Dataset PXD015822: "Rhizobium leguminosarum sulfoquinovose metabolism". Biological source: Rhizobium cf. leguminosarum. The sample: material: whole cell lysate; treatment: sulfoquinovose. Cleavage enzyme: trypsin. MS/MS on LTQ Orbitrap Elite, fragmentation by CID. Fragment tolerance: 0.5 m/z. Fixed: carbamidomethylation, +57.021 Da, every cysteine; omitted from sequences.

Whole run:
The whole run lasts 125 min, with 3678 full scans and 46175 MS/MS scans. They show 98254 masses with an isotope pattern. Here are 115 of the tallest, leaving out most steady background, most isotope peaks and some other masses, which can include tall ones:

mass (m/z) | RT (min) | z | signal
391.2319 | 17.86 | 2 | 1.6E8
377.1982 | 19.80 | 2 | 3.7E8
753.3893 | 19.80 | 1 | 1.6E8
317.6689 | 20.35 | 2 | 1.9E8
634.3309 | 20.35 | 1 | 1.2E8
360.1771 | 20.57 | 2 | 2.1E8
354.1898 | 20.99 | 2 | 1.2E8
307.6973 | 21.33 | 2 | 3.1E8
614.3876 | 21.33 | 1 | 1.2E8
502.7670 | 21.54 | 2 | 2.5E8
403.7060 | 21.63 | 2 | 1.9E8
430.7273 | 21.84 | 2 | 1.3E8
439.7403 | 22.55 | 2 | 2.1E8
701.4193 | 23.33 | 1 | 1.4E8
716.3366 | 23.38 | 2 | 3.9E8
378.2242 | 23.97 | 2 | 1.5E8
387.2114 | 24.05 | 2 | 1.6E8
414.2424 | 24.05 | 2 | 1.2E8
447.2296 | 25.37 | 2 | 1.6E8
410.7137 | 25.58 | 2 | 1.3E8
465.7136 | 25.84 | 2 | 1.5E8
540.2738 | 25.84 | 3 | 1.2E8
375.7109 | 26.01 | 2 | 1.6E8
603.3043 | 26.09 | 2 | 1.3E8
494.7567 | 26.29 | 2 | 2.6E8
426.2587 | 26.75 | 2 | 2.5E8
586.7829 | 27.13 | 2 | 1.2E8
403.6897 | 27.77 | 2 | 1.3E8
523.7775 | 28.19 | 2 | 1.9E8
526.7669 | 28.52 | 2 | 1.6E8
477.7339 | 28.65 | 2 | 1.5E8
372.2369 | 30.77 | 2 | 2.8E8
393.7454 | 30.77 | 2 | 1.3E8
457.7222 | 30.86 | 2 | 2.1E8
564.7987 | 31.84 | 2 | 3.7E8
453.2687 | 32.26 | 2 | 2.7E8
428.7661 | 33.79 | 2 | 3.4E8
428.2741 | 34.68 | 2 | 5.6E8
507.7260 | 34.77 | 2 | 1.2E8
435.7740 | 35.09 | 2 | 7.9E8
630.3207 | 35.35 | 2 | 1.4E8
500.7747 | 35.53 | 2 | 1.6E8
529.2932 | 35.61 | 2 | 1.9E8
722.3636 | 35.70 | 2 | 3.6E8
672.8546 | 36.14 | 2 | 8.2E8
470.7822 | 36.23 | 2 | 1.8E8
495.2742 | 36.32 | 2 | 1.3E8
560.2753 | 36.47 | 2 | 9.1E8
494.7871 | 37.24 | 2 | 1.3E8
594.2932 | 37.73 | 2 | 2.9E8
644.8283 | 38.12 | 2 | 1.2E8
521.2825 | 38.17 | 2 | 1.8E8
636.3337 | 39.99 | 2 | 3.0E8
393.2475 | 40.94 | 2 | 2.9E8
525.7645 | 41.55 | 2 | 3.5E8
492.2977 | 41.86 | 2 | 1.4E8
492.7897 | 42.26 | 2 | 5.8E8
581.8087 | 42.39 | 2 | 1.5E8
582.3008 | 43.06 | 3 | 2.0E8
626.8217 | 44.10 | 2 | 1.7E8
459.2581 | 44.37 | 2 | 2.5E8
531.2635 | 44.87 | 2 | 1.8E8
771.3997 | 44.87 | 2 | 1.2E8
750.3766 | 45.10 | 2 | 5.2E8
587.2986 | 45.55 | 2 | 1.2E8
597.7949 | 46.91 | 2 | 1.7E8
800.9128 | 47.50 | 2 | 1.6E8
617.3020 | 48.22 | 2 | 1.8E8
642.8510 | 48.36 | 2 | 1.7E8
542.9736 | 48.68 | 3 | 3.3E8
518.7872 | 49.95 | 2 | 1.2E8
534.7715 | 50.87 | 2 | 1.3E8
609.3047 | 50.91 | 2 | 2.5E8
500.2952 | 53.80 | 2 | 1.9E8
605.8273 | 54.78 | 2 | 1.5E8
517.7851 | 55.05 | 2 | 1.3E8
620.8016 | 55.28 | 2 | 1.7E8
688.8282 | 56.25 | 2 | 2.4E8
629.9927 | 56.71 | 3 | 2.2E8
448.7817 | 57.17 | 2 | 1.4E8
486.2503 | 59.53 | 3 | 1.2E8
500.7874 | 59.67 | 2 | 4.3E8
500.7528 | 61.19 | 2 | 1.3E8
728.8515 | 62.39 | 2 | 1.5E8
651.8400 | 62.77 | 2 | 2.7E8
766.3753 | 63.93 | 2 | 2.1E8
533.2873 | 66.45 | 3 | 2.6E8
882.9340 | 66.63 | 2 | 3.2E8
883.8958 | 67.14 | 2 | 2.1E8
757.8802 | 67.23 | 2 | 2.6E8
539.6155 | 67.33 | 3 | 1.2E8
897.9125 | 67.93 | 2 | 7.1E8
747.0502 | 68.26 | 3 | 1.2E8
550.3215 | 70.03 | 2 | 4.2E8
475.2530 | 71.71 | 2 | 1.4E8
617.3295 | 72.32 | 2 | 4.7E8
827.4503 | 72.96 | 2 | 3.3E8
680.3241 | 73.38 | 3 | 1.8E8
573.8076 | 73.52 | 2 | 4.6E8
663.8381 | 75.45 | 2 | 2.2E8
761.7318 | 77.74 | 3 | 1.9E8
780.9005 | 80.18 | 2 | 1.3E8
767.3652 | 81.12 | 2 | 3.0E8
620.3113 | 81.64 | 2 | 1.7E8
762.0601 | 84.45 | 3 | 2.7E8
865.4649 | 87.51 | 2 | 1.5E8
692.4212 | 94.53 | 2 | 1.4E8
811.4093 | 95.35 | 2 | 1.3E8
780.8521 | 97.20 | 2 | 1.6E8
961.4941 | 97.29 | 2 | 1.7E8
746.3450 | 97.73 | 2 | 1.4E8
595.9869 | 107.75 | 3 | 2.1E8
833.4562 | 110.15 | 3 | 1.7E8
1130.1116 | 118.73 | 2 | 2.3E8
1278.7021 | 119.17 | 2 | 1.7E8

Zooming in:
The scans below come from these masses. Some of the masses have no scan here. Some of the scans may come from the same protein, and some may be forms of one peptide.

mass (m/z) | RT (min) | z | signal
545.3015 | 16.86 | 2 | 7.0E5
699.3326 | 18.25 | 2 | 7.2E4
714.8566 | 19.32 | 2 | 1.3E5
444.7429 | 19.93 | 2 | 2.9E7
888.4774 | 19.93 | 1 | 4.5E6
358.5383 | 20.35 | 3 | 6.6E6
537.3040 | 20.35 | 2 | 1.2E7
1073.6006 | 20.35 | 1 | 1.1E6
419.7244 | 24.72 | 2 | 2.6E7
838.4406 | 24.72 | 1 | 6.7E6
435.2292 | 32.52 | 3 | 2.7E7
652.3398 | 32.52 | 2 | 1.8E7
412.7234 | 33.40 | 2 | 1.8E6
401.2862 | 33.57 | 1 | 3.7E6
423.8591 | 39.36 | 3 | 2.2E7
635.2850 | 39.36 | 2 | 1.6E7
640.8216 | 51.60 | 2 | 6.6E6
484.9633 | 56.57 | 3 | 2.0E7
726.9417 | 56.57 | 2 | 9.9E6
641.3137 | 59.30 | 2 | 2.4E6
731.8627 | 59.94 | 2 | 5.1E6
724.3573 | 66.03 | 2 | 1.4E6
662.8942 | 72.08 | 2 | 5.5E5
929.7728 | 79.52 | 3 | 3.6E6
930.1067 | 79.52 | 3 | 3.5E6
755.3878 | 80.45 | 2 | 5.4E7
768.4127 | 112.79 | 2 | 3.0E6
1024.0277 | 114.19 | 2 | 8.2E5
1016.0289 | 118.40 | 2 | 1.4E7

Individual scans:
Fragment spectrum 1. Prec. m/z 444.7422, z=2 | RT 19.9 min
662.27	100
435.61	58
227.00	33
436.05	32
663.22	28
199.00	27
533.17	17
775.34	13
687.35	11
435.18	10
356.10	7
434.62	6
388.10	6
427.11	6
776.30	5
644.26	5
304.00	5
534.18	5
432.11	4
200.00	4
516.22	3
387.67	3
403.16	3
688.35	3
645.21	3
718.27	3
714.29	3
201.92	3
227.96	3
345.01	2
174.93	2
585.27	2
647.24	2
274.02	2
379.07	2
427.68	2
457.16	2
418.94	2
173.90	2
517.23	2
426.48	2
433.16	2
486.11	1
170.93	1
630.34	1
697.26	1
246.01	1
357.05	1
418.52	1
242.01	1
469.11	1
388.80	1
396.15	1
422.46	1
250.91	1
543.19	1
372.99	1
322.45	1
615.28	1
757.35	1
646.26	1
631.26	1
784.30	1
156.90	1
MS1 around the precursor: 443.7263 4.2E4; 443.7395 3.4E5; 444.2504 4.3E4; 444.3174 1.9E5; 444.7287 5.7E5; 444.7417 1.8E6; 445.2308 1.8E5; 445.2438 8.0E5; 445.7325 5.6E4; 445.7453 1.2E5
Ion assignments: 174.93 -> y1 +R | 304.00 -> y2 +E | 432.11 -> y3 +Q | 533.17 -> y4 +T | 662.27 -> y5 +E | 775.34 -> y6 +L | 388.10 -> y6(2+) | 227.00 -> b2 +IL | 356.10 -> b3 +E | 585.27 -> b5 +TQ | 714.29 -> b6 +E | 516.22 -> y4-NH3 | 644.26 -> y5-H2O | 199.00 -> a2 | 435.61 -> precursor-H2O(2+) | 357.05 -> b3 13C | 433.16 -> y3 13C | 517.23 -> y4-NH3 13C | 534.18 -> y4 13C | 663.22 -> y5 13C | 776.30 -> y6 13C
Leading candidate: ILETQER, very high, 99%
From: UTP--glucose-1-phosphate uridylyltransferase (galU, A0A6P0BD49, Rhizobium leguminosarum)

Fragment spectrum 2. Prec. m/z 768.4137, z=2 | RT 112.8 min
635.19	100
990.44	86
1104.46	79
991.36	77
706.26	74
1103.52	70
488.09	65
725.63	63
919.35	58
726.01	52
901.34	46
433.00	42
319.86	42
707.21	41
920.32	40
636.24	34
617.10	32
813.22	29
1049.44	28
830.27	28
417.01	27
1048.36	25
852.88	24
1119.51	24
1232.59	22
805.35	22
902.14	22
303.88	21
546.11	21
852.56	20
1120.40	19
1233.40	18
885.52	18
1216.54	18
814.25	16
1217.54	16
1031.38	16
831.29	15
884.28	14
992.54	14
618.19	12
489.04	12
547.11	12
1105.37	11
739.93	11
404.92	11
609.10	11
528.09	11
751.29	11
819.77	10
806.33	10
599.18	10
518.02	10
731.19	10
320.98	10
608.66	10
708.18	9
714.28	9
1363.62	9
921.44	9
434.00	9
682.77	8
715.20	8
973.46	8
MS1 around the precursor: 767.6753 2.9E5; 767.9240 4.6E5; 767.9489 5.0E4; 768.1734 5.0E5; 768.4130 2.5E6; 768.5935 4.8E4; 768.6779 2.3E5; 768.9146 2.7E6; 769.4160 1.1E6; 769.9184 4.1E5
Ion assignments: 303.88 -> y2 +ER | 417.01 -> y3 +L | 488.09 -> y4 +A | 635.19 -> y5 +F | 706.26 -> y6 +A | 805.35 -> y7 +V | 919.35 -> y8 +N | 990.44 -> y9 +A | 1103.52 -> y10 +L | 1216.54 -> y11 +I | 608.66 -> y11(2+) | 1363.62 -> y12 +F | 319.86 -> b3 +DGF | 433.00 -> b4 +I | 546.11 -> b5 +L | 617.10 -> b6 +A | 731.19 -> b7 +N | 830.27 -> b8 +V | 901.34 -> b9 +A | 1048.36 -> b10 +F | 1119.51 -> b11 +A | 1232.59 -> b12 +L | 528.09 -> b5-H2O | 599.18 -> b6-H2O | 714.28 -> b7-NH3 | 813.22 -> b8-NH3 | 884.28 -> b9-NH3 | 1031.38 -> b10-NH3 | 434.00 -> b4 13C | 489.04 -> y4 13C | 636.24 -> y5 13C | 707.21 -> y6 13C | 806.33 -> y7 13C | 814.25 -> b8-NH3 13C | 831.29 -> b8 13C | 920.32 -> y8 13C | 1120.40 -> b11 13C | 1217.54 -> y11 13C | 1233.40 -> b12 13C
Leading candidate: DGFILANVAFALER, very high, 99%
From: UTP--glucose-1-phosphate uridylyltransferase (galU, A0A6P0BD49, Rhizobium leguminosarum)

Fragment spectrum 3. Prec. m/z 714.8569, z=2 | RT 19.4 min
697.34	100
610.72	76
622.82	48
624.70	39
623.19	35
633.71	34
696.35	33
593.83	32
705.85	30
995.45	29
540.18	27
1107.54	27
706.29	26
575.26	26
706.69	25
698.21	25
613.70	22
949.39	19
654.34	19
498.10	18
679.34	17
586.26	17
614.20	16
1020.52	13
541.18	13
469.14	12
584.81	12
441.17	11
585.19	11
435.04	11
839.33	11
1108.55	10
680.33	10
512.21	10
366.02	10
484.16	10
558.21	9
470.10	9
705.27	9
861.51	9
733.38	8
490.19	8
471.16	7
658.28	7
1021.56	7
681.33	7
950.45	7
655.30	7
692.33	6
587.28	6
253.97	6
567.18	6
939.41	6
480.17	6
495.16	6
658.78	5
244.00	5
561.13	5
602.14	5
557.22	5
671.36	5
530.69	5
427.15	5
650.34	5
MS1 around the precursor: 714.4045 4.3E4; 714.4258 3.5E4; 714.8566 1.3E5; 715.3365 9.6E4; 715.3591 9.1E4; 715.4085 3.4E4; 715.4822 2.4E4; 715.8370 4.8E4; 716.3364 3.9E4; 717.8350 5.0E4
Ion assignments: 490.19 -> y4 | 733.38 -> y6 +QD | 949.39 -> y8 +SE | 1020.52 -> y9 +A | 1107.54 -> y10 +S | 622.82 -> y11(2+) +H | 658.28 -> y12(2+) +A | 480.17 -> b5 | 567.18 -> b6 +S | 696.35 -> b7 +E | 939.41 -> b9 +QD | 705.85 -> precursor-H2O(2+) | 950.45 -> y8 13C | 1021.56 -> y9 13C | 1108.55 -> y10 13C
Leading candidate: IAHSASEQDTTLR, very high, 99%
From: Methyl-accepting chemotaxis protein (MCP) signaling domain family protein (DLJ82_3929, A0A2Z4YJ87, Rhizobium leguminosarum)

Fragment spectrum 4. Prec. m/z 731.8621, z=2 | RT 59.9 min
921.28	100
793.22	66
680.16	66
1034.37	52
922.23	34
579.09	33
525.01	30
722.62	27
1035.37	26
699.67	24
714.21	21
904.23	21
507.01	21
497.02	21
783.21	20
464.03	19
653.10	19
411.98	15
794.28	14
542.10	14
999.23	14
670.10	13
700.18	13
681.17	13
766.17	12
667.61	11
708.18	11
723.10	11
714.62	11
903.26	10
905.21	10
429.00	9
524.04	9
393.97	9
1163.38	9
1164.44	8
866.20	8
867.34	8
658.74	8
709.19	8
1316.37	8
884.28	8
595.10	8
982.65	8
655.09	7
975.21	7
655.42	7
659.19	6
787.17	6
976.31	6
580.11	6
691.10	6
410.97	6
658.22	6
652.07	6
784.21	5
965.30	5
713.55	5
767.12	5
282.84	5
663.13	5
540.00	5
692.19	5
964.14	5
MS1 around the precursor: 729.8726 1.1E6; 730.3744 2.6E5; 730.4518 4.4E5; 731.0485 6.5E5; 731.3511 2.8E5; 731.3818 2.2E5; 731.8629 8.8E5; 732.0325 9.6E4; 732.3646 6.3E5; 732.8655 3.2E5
Ion assignments: 464.03 -> y4 | 579.09 -> y5 +D | 680.16 -> y6 +T | 793.22 -> y7 +L | 921.28 -> y8 +Q | 1034.37 -> y9 +I | 1163.38 -> y10 +E | 667.61 -> y12(2+) +GN | 429.00 -> b5 | 542.10 -> b6 +I | 670.10 -> b7 +Q | 783.21 -> b8 +L | 884.28 -> b9 +T | 999.23 -> b10 +D | 1316.37 -> b13 +GM[Oxidation]L | 663.13 -> y6-NH3 | 903.26 -> y8-H2O | 904.23 -> y8-NH3 | 282.84 -> b4-NH3 | 410.97 -> b5-H2O | 411.98 -> b5-NH3 | 524.04 -> b6-H2O | 525.01 -> b6-NH3 | 652.07 -> b7-H2O | 653.10 -> b7-NH3 | 766.17 -> b8-NH3 | 866.20 -> b9-H2O | 722.62 -> precursor-H2O(2+) | 580.11 -> y5 13C | 681.17 -> y6 13C | 767.12 -> b8-NH3 13C | 784.21 -> b8 13C | 794.28 -> y7 13C | 905.21 -> y8-NH3 13C | 922.23 -> y8 13C | 1035.37 -> y9 13C
Leading candidate: GAGNEIQLTDGM[Oxidation]LK, very high, 99%
From: UTP--glucose-1-phosphate uridylyltransferase (galU, A0A6P0BD49, Rhizobium leguminosarum)

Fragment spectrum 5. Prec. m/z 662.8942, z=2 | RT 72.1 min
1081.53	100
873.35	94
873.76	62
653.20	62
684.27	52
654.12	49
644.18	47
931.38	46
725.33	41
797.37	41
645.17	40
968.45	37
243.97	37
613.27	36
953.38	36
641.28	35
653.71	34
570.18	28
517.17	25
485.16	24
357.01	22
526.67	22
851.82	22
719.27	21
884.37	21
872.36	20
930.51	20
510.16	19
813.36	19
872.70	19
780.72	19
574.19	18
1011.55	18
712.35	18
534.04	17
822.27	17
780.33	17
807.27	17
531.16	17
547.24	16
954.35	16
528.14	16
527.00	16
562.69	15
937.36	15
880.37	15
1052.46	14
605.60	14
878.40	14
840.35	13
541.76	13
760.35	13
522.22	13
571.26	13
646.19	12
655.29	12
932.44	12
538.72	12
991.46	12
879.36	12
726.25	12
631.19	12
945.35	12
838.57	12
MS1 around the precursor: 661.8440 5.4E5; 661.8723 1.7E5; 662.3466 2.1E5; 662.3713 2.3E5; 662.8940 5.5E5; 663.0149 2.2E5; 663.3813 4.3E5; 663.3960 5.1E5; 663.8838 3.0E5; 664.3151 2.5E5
Ion assignments: 243.97 -> y2 +PK | 357.01 -> y3 +L | 485.16 -> y4 +Q | 613.27 -> y5 +Q | 684.27 -> y6 +A | 797.37 -> y7 +L | 1011.55 -> y9 +TL | 528.14 -> b5 | 641.28 -> b6 +L | 712.35 -> b7 +A | 840.35 -> b8 +Q | 968.45 -> b9 +Q | 1081.53 -> b10 +L | 780.33 -> y7-NH3 | 510.16 -> b5-H2O | 822.27 -> b8-H2O | 653.71 -> precursor-H2O(2+)
Leading candidate: AEITLLAQQLPK, very high, 99%
From: UTP--glucose-1-phosphate uridylyltransferase (galU, A0A6P0BD49, Rhizobium leguminosarum)

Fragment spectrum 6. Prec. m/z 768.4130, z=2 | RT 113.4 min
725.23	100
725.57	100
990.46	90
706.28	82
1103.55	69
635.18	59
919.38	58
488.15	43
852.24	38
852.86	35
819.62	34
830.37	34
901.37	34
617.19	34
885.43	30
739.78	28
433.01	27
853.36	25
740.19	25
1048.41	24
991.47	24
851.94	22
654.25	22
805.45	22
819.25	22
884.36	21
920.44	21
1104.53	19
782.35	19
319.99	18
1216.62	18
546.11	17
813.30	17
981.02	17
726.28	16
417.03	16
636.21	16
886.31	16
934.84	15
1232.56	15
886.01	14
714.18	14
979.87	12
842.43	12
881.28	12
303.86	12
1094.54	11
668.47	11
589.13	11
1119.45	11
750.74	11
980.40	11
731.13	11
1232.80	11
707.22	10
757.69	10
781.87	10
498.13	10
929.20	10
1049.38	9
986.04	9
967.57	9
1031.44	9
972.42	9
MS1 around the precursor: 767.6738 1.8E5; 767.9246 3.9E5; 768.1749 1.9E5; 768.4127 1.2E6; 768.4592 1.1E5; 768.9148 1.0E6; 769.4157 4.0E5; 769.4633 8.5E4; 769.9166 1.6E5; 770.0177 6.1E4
Same precursor as scan 2. The peaks in common include that scan's y4, y5, y6, y7, y8, y9, y10 and y11.
Ion assignments: 417.03 -> y3 +LER | 488.15 -> y4 +A | 635.18 -> y5 +F | 706.28 -> y6 +A | 805.45 -> y7 +V | 919.38 -> y8 +N | 990.46 -> y9 +A | 1103.55 -> y10 +L | 1216.62 -> y11 +I | 319.99 -> b3 +DGF | 433.01 -> b4 +I | 546.11 -> b5 +L | 617.19 -> b6 +A | 731.13 -> b7 +N | 830.37 -> b8 +V | 901.37 -> b9 +A | 1048.41 -> b10 +F | 1119.45 -> b11 +A | 1232.56 -> b12 +L | 972.42 -> y9-H2O | 714.18 -> b7-NH3 | 813.30 -> b8-NH3 | 884.36 -> b9-NH3 | 1031.44 -> b10-NH3 | 636.21 -> y5 13C | 707.22 -> y6 13C | 920.44 -> y8 13C | 991.47 -> y9 13C | 1049.38 -> b10 13C | 1104.53 -> y10 13C
Leading candidate: DGFILANVAFALER, very high, 99%
From: UTP--glucose-1-phosphate uridylyltransferase (galU, A0A6P0BD49, Rhizobium leguminosarum)

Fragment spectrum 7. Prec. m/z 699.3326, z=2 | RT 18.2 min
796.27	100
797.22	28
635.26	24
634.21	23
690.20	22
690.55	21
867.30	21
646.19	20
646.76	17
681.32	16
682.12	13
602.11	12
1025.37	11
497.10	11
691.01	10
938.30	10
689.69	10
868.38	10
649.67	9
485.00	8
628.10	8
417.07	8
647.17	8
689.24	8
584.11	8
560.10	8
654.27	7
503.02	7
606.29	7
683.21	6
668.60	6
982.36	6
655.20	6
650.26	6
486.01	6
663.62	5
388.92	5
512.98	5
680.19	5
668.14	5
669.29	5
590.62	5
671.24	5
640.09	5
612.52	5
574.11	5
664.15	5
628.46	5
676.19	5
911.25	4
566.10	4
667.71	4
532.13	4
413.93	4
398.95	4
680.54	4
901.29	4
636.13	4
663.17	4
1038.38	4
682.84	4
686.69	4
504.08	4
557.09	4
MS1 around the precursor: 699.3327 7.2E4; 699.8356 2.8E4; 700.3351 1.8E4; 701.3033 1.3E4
Ion assignments: 497.10 -> y4 | 628.10 -> y5 +M | 796.27 -> y7 +PA | 867.30 -> y8 +A | 938.30 -> y9 +A | 1025.37 -> y10 +S | 649.67 -> y13(2+) +SGE | 602.11 -> b7 | 901.29 -> b10 +PAM | 1038.38 -> b11 +H | 584.11 -> b7-H2O | 503.02 -> a6 | 574.11 -> a7 | 671.24 -> a8 | 690.20 -> precursor-H2O(2+) | 797.22 -> y7 13C | 868.38 -> y8 13C
Leading candidate: VSGESAAPAMHQGR, very high, 99%
From: Methyl-accepting chemotaxis protein (MCP) signaling domain family protein (DLJ82_3929, A0A2Z4YJ87, Rhizobium leguminosarum)

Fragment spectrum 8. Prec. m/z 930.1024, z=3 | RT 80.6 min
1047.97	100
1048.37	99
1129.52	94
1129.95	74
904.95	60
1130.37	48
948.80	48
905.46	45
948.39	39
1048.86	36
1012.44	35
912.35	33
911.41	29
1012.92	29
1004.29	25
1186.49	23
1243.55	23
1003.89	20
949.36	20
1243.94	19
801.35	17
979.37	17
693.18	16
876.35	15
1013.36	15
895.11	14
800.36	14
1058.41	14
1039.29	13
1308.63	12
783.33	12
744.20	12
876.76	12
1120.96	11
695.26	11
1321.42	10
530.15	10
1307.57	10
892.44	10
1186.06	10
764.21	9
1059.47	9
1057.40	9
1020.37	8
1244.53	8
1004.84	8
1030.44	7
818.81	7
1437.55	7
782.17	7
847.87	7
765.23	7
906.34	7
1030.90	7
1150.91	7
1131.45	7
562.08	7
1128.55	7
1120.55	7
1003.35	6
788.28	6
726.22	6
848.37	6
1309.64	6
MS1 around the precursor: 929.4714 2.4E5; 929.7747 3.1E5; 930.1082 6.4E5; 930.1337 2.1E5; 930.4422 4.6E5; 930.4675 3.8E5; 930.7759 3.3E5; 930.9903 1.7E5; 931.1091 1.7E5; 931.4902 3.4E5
Ion assignments: 695.26 -> y6 | 848.37 -> y15(2+) | 876.76 -> y16(2+) +G | 905.46 -> y17(2+) +G | 948.80 -> y18(2+) +S | 1012.92 -> y19(2+) +Q | 1048.37 -> y20(2+) +A | 1129.95 -> y21(2+) +Y | 1186.49 -> y22(2+) +L | 911.41 -> y25(3+) +MID | 530.15 -> b5 | 693.18 -> b6 +Y | 764.21 -> b7 +A | 892.44 -> b8 +Q | 979.37 -> b9 +S | 1012.44 -> b19(2+) | 1047.97 -> b20(2+) +A | 1243.94 -> y23(2+) or b24-H2O(2+) | 1321.42 -> b13 or b25(2+)
Leading candidate: GMIDLYAQSGGN[Deamidated]IIAVEECAPDQAHK, low, 40%; alternatively GMIDLYAQSGGNIIAVEECAPDQAHK selected as M+1, very low, 25%; alternatively GMIDLYAQ[Deamidated]SGGNIIAVEECAPDQAHK, very low, 10%
From: UTP--glucose-1-phosphate uridylyltransferase (galU, A0A6P0BD49, Rhizobium leguminosarum), if the peptide is right

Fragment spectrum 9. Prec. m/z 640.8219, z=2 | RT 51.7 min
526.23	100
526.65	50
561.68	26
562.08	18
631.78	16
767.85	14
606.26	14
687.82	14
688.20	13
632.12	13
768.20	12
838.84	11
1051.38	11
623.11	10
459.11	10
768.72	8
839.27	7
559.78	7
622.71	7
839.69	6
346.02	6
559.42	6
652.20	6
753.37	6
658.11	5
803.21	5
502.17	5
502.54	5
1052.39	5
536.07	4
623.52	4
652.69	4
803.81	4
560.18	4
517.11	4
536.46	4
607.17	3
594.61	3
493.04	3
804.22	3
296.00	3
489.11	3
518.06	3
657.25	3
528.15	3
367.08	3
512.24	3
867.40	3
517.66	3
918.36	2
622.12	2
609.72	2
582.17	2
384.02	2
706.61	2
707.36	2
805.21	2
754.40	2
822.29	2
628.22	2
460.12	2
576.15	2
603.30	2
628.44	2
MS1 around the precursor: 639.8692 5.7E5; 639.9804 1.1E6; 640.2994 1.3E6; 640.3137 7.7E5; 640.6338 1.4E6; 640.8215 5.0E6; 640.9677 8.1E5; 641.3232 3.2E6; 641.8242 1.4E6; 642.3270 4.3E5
Ion assignments: 346.02 -> y3 +NGR | 459.11 -> y4 +I | 606.26 -> y5 +F | 753.37 -> y6 +F | 867.40 -> y7 +N | 1051.38 -> y9 +PS | 526.23 -> y9(2+) | 561.68 -> y10(2+) +A | 528.15 -> b6 | 822.29 -> b8 +FF | 657.25 -> b7-H2O | 658.11 -> b7-NH3 | 918.36 -> b9-NH3 | 631.78 -> precursor-H2O(2+) | 460.12 -> y4 13C | 607.17 -> y5 13C | 754.40 -> y6 13C | 1052.39 -> y9 13C
Leading candidate: GTAPSNFFINGR, very high, 99%
From: UTP--glucose-1-phosphate uridylyltransferase (galU, A0A6P0BD49, Rhizobium leguminosarum)

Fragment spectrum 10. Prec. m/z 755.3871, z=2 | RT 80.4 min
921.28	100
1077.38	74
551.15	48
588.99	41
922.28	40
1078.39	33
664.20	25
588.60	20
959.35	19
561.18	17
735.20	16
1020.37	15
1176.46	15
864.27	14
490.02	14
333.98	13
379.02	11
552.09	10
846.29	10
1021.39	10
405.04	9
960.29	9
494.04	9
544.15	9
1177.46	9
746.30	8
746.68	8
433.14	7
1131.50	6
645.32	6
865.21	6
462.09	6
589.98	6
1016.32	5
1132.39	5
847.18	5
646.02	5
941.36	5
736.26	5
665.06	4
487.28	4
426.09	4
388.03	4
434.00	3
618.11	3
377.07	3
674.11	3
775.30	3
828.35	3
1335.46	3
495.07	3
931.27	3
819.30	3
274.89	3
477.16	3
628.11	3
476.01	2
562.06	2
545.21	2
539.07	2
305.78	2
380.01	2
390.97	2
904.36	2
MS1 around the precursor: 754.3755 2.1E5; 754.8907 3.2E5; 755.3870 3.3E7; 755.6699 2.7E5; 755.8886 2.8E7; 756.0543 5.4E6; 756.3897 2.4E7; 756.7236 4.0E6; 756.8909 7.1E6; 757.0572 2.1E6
Ion assignments: 379.02 -> y3 +GFR | 494.04 -> y4 +D | 551.15 -> y5 +G | 664.20 -> y6 +I | 735.20 -> y7 +A | 864.27 -> y8 +E | 921.28 -> y9 +G | 1020.37 -> y10 +V | 1077.38 -> y11 +G | 1176.46 -> y12 +V | 588.60 -> y12(2+) | 645.32 -> y13(2+) +I | 333.98 -> b3 +YGI | 433.14 -> b4 +V | 490.02 -> b5 +G | 775.30 -> b8 +VGE | 846.29 -> b9 +A | 959.35 -> b10 +I | 1016.32 -> b11 +G | 1131.50 -> b12 +D | 1335.46 -> b14 +GF | 476.01 -> y4-H2O | 477.16 -> y4-NH3 | 904.36 -> y9-NH3 | 628.11 -> b7-H2O | 828.35 -> b9-H2O | 941.36 -> b10-H2O | 405.04 -> a4 | 462.09 -> a5 | 561.18 -> a6 | 746.30 -> precursor-H2O(2+) | 380.01 -> y3 13C | 495.07 -> y4 13C | 552.09 -> y5 13C | 665.06 -> y6 13C | 736.26 -> y7 13C | 865.21 -> y8 13C | 922.28 -> y9 13C | 960.29 -> b10 13C | 1021.39 -> y10 13C | 1078.39 -> y11 13C | 1132.39 -> b12 13C | 1177.46 -> y12 13C
Leading candidate: YGIVGVGEAIGDGFR, very high, 99%
From: UTP--glucose-1-phosphate uridylyltransferase (galU, A0A6P0BD49, Rhizobium leguminosarum)

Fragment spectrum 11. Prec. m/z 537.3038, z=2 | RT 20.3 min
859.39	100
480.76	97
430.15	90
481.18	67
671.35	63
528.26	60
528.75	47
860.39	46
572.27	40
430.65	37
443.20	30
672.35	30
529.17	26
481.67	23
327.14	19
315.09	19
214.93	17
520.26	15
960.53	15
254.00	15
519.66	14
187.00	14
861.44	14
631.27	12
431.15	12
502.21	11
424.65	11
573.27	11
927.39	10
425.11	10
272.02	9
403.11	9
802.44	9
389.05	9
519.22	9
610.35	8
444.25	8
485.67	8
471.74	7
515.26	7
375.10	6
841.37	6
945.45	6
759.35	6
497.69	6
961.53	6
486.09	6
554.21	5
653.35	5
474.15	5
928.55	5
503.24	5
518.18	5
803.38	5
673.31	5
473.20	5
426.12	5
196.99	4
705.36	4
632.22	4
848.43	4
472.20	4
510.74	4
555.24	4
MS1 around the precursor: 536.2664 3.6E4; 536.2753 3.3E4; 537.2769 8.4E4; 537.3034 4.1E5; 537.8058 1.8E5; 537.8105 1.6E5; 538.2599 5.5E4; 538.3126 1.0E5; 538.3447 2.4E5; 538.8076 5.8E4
Ion assignments: 315.09 -> y3 +PAK | 443.20 -> y4 +K | 572.27 -> y5 +E | 671.35 -> y6 +V | 802.44 -> y7 +M | 859.39 -> y8 +G | 430.15 -> y8(2+) | 960.53 -> y9 +T | 480.76 -> y9(2+) | 214.93 -> b2 +IT | 272.02 -> b3 +G | 403.11 -> b4 +M | 502.21 -> b5 +V | 631.27 -> b6 +E | 759.35 -> b7 +K | 927.39 -> b9 +PA | 554.21 -> y5-H2O | 653.35 -> y6-H2O | 327.14 -> y6-H2O(2+) | 841.37 -> y8-H2O | 196.99 -> b2-H2O | 254.00 -> b3-H2O | 187.00 -> a2 | 375.10 -> a4 | 528.26 -> precursor-H2O(2+) | 444.25 -> y4 13C | 503.24 -> b5 13C | 573.27 -> y5 13C | 632.22 -> b6 13C | 672.35 -> y6 13C | 803.38 -> y7 13C | 860.39 -> y8 13C | 928.55 -> b9 13C | 961.53 -> y9 13C
Leading candidate: ITGMVEKPAK, very high, 99%
From: UTP--glucose-1-phosphate uridylyltransferase (galU, A0A6P0BD49, Rhizobium leguminosarum)

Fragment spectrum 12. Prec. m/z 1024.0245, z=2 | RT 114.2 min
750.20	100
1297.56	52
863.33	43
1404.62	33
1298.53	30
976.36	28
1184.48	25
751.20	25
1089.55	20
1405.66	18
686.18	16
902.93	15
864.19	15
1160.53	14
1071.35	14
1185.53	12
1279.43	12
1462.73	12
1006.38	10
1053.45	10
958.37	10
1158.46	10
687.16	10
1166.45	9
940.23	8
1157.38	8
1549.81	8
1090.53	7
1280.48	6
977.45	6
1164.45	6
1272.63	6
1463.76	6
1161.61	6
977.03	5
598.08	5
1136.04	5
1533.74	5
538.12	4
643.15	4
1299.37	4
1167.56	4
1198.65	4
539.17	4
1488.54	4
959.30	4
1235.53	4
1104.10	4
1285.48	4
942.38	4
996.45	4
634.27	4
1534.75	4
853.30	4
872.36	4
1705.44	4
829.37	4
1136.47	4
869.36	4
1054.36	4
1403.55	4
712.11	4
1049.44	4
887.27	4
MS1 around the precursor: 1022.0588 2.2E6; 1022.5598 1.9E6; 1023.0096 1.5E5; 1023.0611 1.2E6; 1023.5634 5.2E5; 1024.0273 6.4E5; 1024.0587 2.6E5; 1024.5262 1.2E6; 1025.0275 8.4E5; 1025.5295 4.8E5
Ion assignments: 538.12 -> y4 | 750.20 -> y6 +PD | 863.33 -> y7 +L | 976.36 -> y8 +L | 1089.55 -> y9 +L | 1160.53 -> y10 +A | 1404.62 -> y12 +PF | 1533.74 -> y13 +E | 853.30 -> y15(2+) +GD | 902.93 -> y16(2+) +V | 643.15 -> b6 | 887.27 -> b8 +PF | 958.37 -> b9 +A | 1071.35 -> b10 +L | 1184.48 -> b11 +L | 1297.56 -> b12 +L | 869.36 -> b8-H2O | 940.23 -> b9-H2O | 1053.45 -> b10-H2O | 1166.45 -> b11-H2O | 1279.43 -> b12-H2O | 751.20 -> y6 13C | 864.19 -> y7 13C | 1054.36 -> b10-H2O 13C | 1090.53 -> y9 13C | 1161.61 -> y10 13C | 1167.56 -> b11-H2O 13C | 1185.53 -> b11 13C | 1280.48 -> b12-H2O 13C | 1298.53 -> b12 13C | 1405.66 -> y12 13C | 1534.75 -> y13 13C
Leading candidate: EIVGDEPFALLLPDM[Oxidation]IMK, low, 55%; alternatively EIVGDEPFALLLPDMIM[Oxidation]K, low, 45%
The site of the modification is ambiguous.
From: UTP--glucose-1-phosphate uridylyltransferase (galU, A0A6P0BD49, Rhizobium leguminosarum)

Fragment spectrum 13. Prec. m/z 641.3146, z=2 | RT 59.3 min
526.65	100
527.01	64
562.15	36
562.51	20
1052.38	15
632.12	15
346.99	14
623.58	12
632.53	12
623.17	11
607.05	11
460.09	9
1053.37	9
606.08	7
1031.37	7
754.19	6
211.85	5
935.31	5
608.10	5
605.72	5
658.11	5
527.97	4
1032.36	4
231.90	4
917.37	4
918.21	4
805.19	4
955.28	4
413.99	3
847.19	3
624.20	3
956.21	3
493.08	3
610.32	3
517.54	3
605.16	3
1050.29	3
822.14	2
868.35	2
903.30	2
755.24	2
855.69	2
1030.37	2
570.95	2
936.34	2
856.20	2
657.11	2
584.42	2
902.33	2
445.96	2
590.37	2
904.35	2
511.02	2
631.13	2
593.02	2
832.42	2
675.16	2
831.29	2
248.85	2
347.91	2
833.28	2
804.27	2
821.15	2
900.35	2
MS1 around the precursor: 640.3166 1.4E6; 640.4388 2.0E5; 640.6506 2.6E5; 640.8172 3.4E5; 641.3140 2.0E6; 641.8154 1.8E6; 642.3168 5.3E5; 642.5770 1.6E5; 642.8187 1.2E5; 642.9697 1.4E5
Against scan 9, this peptide measures about 0.99 Da heavier. Shared peaks include that scan's b8, y9(2+) and y10(2+).
Ion assignments: 231.90 -> y2 +GR | 346.99 -> y3 +N[Deamidated] | 460.09 -> y4 +I | 607.05 -> y5 +F | 754.19 -> y6 +F | 868.35 -> y7 +N | 955.28 -> y8 +S | 1052.38 -> y9 +P | 526.65 -> y9(2+) | 562.15 -> y10(2+) +A | 413.99 -> b5 | 675.16 -> b7 +NF | 822.14 -> b8 +F | 935.31 -> b9 +I | 1050.29 -> b10 +N[Deamidated] | 211.85 -> b3-H2O | 511.02 -> b6-NH3 | 657.11 -> b7-H2O | 658.11 -> b7-NH3 | 804.27 -> b8-H2O | 805.19 -> b8-NH3 | 917.37 -> b9-H2O | 632.12 -> precursor-H2O(2+) | 608.10 -> y5 13C | 755.24 -> y6 13C | 936.34 -> b9 13C | 956.21 -> y8 13C | 1053.37 -> y9 13C
Leading candidate: GTAPSNFFIN[Deamidated]GR, very high, 99%
From: UTP--glucose-1-phosphate uridylyltransferase (galU, A0A6P0BD49, Rhizobium leguminosarum)

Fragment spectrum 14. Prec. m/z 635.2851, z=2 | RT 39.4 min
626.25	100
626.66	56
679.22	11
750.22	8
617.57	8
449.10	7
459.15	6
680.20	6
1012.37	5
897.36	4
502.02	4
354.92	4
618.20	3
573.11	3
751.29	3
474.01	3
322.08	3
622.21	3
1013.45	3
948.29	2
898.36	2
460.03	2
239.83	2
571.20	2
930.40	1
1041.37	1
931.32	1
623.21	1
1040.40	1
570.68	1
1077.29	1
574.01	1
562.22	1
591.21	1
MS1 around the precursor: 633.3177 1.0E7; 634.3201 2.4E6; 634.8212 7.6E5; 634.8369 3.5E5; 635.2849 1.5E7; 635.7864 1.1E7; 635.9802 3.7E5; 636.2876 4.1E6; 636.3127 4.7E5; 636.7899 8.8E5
Ion assignments: 322.08 -> y2 +FR | 459.15 -> y3 +H | 622.21 -> y4 +Y | 679.22 -> y5 +G | 750.22 -> y6 +A | 897.36 -> y7 +F | 449.10 -> y7(2+) | 1012.37 -> y8 +D | 948.29 -> b8 | 354.92 -> b3-H2O | 502.02 -> b4-H2O | 573.11 -> b5-H2O | 626.25 -> precursor-H2O(2+) | 460.03 -> y3 13C | 574.01 -> b5-H2O 13C | 623.21 -> y4 13C | 680.20 -> y5 13C | 751.29 -> y6 13C | 898.36 -> y7 13C | 1013.45 -> y8 13C
Leading candidate: EQDFAGYHFR, very high, 99%
From: UTP--glucose-1-phosphate uridylyltransferase (galU, A0A6P0BD49, Rhizobium leguminosarum)

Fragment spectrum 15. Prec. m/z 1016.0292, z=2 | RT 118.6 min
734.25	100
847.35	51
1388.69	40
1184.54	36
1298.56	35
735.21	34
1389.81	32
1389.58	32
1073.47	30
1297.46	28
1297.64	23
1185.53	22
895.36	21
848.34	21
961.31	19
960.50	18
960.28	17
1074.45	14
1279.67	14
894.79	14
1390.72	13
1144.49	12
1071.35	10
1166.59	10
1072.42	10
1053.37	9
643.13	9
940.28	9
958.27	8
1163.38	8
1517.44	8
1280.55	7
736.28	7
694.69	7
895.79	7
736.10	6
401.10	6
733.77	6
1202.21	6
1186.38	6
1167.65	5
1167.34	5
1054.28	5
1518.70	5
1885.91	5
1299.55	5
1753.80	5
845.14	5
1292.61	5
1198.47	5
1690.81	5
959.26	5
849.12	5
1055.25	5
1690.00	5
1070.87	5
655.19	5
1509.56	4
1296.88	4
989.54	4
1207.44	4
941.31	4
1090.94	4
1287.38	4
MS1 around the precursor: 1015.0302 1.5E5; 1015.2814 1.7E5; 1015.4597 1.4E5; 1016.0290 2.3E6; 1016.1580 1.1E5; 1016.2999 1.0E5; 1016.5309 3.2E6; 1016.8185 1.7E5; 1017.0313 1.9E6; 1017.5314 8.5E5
Ion assignments: 734.25 -> y6 | 847.35 -> y7 +L | 960.50 -> y8 +L | 1073.47 -> y9 +L | 1144.49 -> y10 +A | 1388.69 -> y12 +PF | 895.36 -> y16(2+) | 643.13 -> b6 | 958.27 -> b9 +PFA | 1071.35 -> b10 +L | 1184.54 -> b11 +L | 1297.64 -> b12 +L | 1509.56 -> b14 +PD | 1753.80 -> b16 +MI | 940.28 -> b9-H2O | 1053.37 -> b10-H2O | 1166.59 -> b11-H2O | 1279.67 -> b12-H2O | 735.21 -> y6 13C | 848.34 -> y7 13C | 941.31 -> b9-H2O 13C | 959.26 -> b9 13C | 1054.28 -> b10-H2O 13C | 1074.45 -> y9 13C | 1185.53 -> b11 13C | 1280.55 -> b12-H2O 13C | 1389.58 -> y12 13C
Leading candidate: EIVGDEPFALLLPDMIMK, very high, 99%
From: UTP--glucose-1-phosphate uridylyltransferase (galU, A0A6P0BD49, Rhizobium leguminosarum)

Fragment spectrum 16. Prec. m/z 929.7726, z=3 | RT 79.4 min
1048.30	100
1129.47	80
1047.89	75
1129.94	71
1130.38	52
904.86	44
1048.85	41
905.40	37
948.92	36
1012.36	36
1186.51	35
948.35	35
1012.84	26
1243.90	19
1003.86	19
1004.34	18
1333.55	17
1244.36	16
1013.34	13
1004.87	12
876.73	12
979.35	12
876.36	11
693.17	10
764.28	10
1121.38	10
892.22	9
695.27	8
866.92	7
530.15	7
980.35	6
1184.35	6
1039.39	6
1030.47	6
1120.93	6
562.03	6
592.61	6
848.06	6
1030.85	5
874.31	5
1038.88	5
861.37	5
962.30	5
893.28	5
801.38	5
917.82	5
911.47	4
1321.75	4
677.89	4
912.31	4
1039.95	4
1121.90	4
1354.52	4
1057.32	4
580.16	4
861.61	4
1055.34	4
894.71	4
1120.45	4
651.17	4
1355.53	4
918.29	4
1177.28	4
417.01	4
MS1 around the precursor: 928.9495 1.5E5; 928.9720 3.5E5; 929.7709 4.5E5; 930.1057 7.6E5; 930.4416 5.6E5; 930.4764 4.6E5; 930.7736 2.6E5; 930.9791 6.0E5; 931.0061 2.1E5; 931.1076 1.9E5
Ion assignments: 695.27 -> y6 | 1055.34 -> y9 +ECA | 1184.35 -> y10 +E | 1354.52 -> y12 +AV | 677.89 -> y12(2+) | 848.06 -> y15(2+) +NII | 876.73 -> y16(2+) +G | 904.86 -> y17(2+) +G | 948.92 -> y18(2+) +S | 1012.36 -> y19(2+) +Q | 1048.30 -> y20(2+) +A | 1129.47 -> y21(2+) +Y | 1186.51 -> y22(2+) +L | 417.01 -> b4 | 530.15 -> b5 +L | 693.17 -> b6 +Y | 764.28 -> b7 +A | 892.22 -> b8 +Q | 979.35 -> b9 +S | 580.16 -> y5-H2O | 874.31 -> b8-H2O | 962.30 -> b9-NH3 | 1003.86 -> y19-NH3(2+) or y19-H2O(2+) | 1243.90 -> y23(2+) or b24-H2O(2+) | 893.28 -> b8 13C | 980.35 -> b9 13C | 1355.53 -> y12 13C
Leading candidate: GMIDLYAQSGGNIIAVEECAPDQAHK, very high, 99%
From: UTP--glucose-1-phosphate uridylyltransferase (galU, A0A6P0BD49, Rhizobium leguminosarum)

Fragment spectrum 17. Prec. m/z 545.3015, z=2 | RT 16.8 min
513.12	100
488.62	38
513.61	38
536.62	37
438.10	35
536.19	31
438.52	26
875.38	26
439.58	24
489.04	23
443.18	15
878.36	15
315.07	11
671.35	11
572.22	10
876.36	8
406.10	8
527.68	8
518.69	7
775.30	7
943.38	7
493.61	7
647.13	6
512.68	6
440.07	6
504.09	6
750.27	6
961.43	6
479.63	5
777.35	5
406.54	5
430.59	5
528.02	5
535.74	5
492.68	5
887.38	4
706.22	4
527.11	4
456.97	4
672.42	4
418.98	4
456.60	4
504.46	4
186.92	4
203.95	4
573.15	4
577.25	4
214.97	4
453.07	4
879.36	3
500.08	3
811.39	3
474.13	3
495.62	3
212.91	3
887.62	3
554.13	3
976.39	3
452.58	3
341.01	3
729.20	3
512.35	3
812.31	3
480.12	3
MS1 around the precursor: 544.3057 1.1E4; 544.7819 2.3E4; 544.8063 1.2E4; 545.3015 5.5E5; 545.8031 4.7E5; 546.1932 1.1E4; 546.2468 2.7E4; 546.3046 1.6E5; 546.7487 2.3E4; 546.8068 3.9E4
Compared with scan 11, this peptide measures about 16.00 Da heavier. The peaks in common include that scan's b2, y3, y4, y5 and y6. Shifted by that mass, divided by the ion's charge: that scan's b6 to 647.13, b7 to 775.30, b9 to 943.38, y8 to 875.38, y8(2+) to 438.10.
Ion assignments: 315.07 -> y3 +PAK | 443.18 -> y4 +K | 572.22 -> y5 +E | 671.35 -> y6 +V | 875.38 -> y8 +GM[Oxidation] | 438.10 -> y8(2+) | 976.39 -> y9 +T | 488.62 -> y9(2+) | 214.97 -> b2 +IT | 647.13 -> b6 | 775.30 -> b7 +K | 943.38 -> b9 +PA | 554.13 -> y5-H2O | 500.08 -> b5-H2O | 536.62 -> precursor-H2O(2+) | 573.15 -> y5 13C | 672.42 -> y6 13C | 876.36 -> y8 13C
Leading candidate: ITGM[Oxidation]VEKPAK, very high, 99%
From: UTP--glucose-1-phosphate uridylyltransferase (galU, A0A6P0BD49, Rhizobium leguminosarum)

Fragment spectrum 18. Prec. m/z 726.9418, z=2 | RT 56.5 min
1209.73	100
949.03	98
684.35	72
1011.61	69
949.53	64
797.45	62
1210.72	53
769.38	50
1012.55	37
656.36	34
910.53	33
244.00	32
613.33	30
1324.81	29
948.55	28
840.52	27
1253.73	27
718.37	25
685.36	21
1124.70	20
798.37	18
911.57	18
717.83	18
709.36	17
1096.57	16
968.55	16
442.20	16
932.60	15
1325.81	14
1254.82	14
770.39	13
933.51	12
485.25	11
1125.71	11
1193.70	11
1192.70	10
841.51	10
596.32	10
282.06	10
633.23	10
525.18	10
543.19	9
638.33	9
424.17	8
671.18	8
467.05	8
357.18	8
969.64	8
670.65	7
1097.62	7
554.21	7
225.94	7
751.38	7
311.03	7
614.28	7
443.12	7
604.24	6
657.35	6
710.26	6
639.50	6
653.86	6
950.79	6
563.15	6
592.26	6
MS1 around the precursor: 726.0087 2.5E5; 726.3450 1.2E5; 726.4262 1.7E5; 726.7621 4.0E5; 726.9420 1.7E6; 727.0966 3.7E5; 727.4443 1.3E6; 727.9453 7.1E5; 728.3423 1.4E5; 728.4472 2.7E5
Relative to scan 5, the neutral mass is about 128.10 Da heavier. Shared peaks include scan 5's y2, y3, y4, y5, y6, y7 and y9. Moved by the same mass: scan 5's b5 to 656.36 (b6 here), b6 to 769.38 (b7 here), b7 to 840.52 (b8 here), b8 to 968.55 (b9 here), b9 to 1096.57 (b10 here).
Ion assignments: 244.00 -> y2 +PK | 357.18 -> y3 +L | 485.25 -> y4 +Q | 613.33 -> y5 +Q | 684.35 -> y6 +A | 797.45 -> y7 +L | 910.53 -> y8 +L | 1011.61 -> y9 +T | 1124.70 -> y10 +I | 1253.73 -> y11 +E | 1324.81 -> y12 +A | 442.20 -> b4 | 543.19 -> b5 +T | 656.36 -> b6 +L | 769.38 -> b7 +L | 840.52 -> b8 +A | 968.55 -> b9 +Q | 1096.57 -> b10 +Q | 1209.73 -> b11 +L | 596.32 -> y5-NH3 | 311.03 -> b3-H2O | 424.17 -> b4-H2O | 525.18 -> b5-H2O | 638.33 -> b6-H2O | 751.38 -> b7-H2O | 1192.70 -> b11-NH3 | 717.83 -> precursor-H2O(2+) | 614.28 -> y5 13C | 657.35 -> b6 13C | 685.36 -> y6 13C | 770.39 -> b7 13C | 798.37 -> y7 13C | 841.51 -> b8 13C | 911.57 -> y8 13C | 969.64 -> b9 13C | 1012.55 -> y9 13C | 1097.62 -> b10 13C | 1125.71 -> y10 13C | 1210.72 -> b11 13C | 1254.82 -> y11 13C | 1325.81 -> y12 13C
Leading candidate: KAEITLLAQQLPK, very high, 99%
From: UTP--glucose-1-phosphate uridylyltransferase (galU, A0A6P0BD49, Rhizobium leguminosarum)

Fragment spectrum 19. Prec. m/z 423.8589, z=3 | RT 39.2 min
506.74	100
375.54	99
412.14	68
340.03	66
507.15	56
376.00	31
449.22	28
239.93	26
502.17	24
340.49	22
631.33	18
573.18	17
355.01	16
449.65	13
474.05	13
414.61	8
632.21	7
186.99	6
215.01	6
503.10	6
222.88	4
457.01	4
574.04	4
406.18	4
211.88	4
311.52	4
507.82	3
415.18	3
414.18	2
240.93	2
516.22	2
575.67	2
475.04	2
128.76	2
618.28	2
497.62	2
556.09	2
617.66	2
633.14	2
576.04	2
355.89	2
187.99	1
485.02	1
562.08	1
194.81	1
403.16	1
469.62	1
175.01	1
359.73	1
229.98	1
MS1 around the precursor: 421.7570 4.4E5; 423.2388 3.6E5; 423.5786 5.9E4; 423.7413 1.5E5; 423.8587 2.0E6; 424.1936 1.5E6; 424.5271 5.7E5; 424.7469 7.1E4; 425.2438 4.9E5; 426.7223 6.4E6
Ion assignments: 340.03 -> y5(2+) | 375.54 -> y6(2+) +A | 449.22 -> y7(2+) +F | 506.74 -> y8(2+) +D | 406.18 -> b7(2+) | 355.01 -> b3-H2O | 502.17 -> b4-H2O | 573.18 -> b5-H2O | 355.89 -> b3-H2O 13C | 574.04 -> b5-H2O 13C
Leading candidate: EQDFAGYHFR, very high, 99%
From: UTP--glucose-1-phosphate uridylyltransferase (galU, A0A6P0BD49, Rhizobium leguminosarum)

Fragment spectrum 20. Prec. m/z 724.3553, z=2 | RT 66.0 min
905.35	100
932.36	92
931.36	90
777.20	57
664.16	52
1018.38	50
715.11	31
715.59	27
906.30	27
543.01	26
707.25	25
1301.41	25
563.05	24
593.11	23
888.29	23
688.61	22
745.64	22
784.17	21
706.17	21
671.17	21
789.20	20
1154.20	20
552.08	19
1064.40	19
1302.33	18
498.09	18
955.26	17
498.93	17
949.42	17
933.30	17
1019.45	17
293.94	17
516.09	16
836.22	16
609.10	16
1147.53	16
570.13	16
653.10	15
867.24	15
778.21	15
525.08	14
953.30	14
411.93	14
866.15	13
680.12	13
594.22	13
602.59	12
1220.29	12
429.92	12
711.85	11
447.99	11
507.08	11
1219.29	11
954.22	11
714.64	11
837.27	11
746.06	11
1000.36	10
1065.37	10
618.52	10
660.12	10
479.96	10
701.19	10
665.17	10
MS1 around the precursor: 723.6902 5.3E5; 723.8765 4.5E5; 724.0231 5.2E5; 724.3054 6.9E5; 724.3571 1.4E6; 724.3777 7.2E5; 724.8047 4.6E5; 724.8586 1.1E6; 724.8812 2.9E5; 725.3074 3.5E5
Ion assignments: 447.99 -> y4 | 563.05 -> y5 +D | 664.16 -> y6 +T | 777.20 -> y7 +L | 905.35 -> y8 +Q | 1018.38 -> y9 +I | 1147.53 -> y10 +E | 660.12 -> y12(2+) +GN[Deamidated] | 429.92 -> b5 | 543.01 -> b6 +I | 671.17 -> b7 +Q | 784.17 -> b8 +L | 1301.41 -> b13 | 888.29 -> y8-NH3 | 411.93 -> b5-H2O | 525.08 -> b6-H2O | 653.10 -> b7-H2O | 867.24 -> b9-H2O | 1000.36 -> b10 or y9-H2O | 715.11 -> precursor-H2O(2+) | 665.17 -> y6 13C | 778.21 -> y7 13C | 906.30 -> y8 13C | 1019.45 -> y9 13C | 1302.33 -> b13 13C
Leading candidate: GAGN[Deamidated]EIQLTDGMLK, high, 95%
From: UTP--glucose-1-phosphate uridylyltransferase (galU, A0A6P0BD49, Rhizobium leguminosarum)

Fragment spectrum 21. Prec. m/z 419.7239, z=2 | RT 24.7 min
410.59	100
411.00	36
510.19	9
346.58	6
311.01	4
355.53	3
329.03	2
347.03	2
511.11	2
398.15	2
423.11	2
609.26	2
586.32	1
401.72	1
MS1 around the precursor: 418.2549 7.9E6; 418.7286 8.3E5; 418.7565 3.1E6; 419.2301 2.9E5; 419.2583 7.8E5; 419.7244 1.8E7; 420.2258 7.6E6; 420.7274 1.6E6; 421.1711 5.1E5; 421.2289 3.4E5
Ion assignments: 423.11 -> y3 +FTR | 510.19 -> y4 +S | 355.53 -> y6(2+) +TV | 329.03 -> b4 | 346.58 -> y6-H2O(2+) | 311.01 -> b4-H2O | 410.59 -> precursor-H2O(2+) | 511.11 -> y4 13C
Leading candidate: AGTVSFTR, very high, 99%
From: UTP--glucose-1-phosphate uridylyltransferase (galU, A0A6P0BD49, Rhizobium leguminosarum)

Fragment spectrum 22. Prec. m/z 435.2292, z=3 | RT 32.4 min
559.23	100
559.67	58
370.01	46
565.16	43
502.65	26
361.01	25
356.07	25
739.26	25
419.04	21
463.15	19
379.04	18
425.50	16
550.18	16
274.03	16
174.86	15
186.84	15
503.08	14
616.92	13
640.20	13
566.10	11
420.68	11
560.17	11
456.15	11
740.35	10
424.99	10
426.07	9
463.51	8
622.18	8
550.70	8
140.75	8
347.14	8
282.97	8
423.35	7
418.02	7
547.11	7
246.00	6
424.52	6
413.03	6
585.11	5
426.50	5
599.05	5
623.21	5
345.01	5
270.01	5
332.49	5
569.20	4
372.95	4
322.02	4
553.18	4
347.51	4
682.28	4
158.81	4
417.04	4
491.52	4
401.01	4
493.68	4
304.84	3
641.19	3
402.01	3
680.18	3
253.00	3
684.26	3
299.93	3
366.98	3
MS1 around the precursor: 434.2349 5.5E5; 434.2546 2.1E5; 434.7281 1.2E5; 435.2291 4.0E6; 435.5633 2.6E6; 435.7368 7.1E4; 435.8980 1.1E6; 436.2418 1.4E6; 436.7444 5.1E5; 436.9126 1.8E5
Ion assignments: 174.86 -> y1 +R | 322.02 -> y2 +F | 379.04 -> y3 +G | 565.16 -> y5 +EG | 502.65 -> y9(2+) | 559.23 -> y10(2+) +I | 616.92 -> y11(2+) +D | 186.84 -> b2 +AD | 299.93 -> b3 +I | 456.15 -> b4 +R | 553.18 -> b5 +P | 640.20 -> b6 +S | 739.26 -> b7 +V | 370.01 -> b7(2+) | 463.15 -> b9(2+) +EG | 419.04 -> y4-NH3 | 547.11 -> y5-H2O | 550.18 -> y10-H2O(2+) | 622.18 -> b6-H2O | 361.01 -> y3-H2O or b7-H2O(2+) | 566.10 -> y5 13C | 641.19 -> b6 13C | 740.35 -> b7 13C
Leading candidate: ADIRPSVEGGFR, very high, 99%
From: UTP--glucose-1-phosphate uridylyltransferase (galU, A0A6P0BD49, Rhizobium leguminosarum)

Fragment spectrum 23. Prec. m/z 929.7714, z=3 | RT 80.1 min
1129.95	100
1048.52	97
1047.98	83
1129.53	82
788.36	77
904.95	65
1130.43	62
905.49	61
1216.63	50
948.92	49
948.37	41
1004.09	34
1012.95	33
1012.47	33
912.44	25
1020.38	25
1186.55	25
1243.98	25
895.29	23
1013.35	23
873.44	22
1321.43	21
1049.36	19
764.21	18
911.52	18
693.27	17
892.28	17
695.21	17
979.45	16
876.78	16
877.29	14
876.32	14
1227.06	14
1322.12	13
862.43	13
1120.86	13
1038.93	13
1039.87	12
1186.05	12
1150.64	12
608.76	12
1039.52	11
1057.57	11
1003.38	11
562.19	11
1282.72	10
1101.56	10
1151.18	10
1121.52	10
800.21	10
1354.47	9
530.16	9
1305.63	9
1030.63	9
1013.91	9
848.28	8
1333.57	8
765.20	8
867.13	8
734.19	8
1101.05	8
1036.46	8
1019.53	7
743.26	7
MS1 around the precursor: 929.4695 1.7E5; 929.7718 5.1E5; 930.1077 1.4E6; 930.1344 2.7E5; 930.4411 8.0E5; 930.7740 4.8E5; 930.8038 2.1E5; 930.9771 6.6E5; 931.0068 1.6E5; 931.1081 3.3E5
Same precursor as scan 16. Shared peaks include that scan's y12, y15(2+), y16(2+), y17(2+), y18(2+), y20(2+), y21(2+) and y22(2+).
Ion assignments: 695.21 -> y6 | 1354.47 -> y12 | 734.19 -> y13(2+) +I | 848.28 -> y15(2+) +NI | 876.78 -> y16(2+) +G | 904.95 -> y17(2+) +G | 948.92 -> y18(2+) +S | 1012.95 -> y19(2+) +Q | 1047.98 -> y20(2+) +A | 1129.95 -> y21(2+) +Y | 1186.55 -> y22(2+) +L | 530.16 -> b5 | 693.27 -> b6 +Y | 764.21 -> b7 +A | 892.28 -> b8 +Q | 979.45 -> b9 +S | 1036.46 -> b10 +G | 1321.43 -> b25(2+) | 1019.53 -> b10-NH3 | 765.20 -> b7 13C
Leading candidate: GMIDLYAQSGGNIIAVEECAPDQAHK, very high, 99%
From: UTP--glucose-1-phosphate uridylyltransferase (galU, A0A6P0BD49, Rhizobium leguminosarum)

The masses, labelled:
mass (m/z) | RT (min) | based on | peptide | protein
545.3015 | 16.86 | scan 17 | ITGM[Oxidation]VEKPAK | galU
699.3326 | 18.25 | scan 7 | VSGESAAPAMHQGR | Methyl-accepting chemotaxis protein (MCP) signaling domain family protein (A0A2Z4YJ87)
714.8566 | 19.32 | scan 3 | IAHSASEQDTTLR | Methyl-accepting chemotaxis protein (MCP) signaling domain family protein (A0A2Z4YJ87)
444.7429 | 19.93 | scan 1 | ILETQER | galU
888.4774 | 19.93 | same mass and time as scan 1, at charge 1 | ILETQER | galU
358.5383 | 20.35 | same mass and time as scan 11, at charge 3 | ITGMVEKPAK | galU
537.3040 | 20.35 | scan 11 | ITGMVEKPAK | galU
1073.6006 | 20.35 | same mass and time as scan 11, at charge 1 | ITGMVEKPAK | galU
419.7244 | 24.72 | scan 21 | AGTVSFTR | galU
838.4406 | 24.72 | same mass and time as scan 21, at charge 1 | AGTVSFTR | galU
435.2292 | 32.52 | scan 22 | ADIRPSVEGGFR | galU
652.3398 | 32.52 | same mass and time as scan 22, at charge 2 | ADIRPSVEGGFR | galU
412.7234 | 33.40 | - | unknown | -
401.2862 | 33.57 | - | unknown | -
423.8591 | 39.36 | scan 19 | EQDFAGYHFR | galU
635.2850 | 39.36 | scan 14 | EQDFAGYHFR | galU
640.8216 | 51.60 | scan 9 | GTAPSNFFINGR | galU
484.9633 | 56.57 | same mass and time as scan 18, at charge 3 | KAEITLLAQQLPK | galU
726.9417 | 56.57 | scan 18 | KAEITLLAQQLPK | galU
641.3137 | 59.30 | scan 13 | GTAPSNFFIN[Deamidated]GR | galU
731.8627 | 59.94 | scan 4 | GAGNEIQLTDGM[Oxidation]LK | galU
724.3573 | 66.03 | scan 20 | GAGN[Deamidated]EIQLTDGMLK | galU
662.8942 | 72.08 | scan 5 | AEITLLAQQLPK | galU
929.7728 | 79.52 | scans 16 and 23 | GMIDLYAQSGGNIIAVEECAPDQAHK | galU
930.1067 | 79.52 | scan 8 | GMIDLYAQSGGN[Deamidated]IIAVEECAPDQAHK (only a guess) | galU, if the peptide is right
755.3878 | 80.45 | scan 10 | YGIVGVGEAIGDGFR | galU
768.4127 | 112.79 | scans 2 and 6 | DGFILANVAFALER | galU
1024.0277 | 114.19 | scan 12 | EIVGDEPFALLLPDM[Oxidation]IMK (site uncertain) | galU
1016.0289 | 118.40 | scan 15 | EIVGDEPFALLLPDMIMK | galU

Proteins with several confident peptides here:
- Scans 1, 2, 4, 5, 6, 9, 10, 11, 12, 13, 14, 15, 16, 17, 18, 19, 20, 21, 22 and 23: 13 peptides of UTP--glucose-1-phosphate uridylyltransferase (galU, A0A6P0BD49, Rhizobium leguminosarum). These scans cover residues 87-107, 123-140, 148-210, 220-240, 244-253 and 263-288 of its 295 residues. Scan 8 may belong here too.
- Scans 3 and 7: 2 peptides of Methyl-accepting chemotaxis protein (MCP) signaling domain family protein (DLJ82_3929, A0A2Z4YJ87, Rhizobium leguminosarum). These scans cover residues 533-545 and 591-604 of its 607 residues.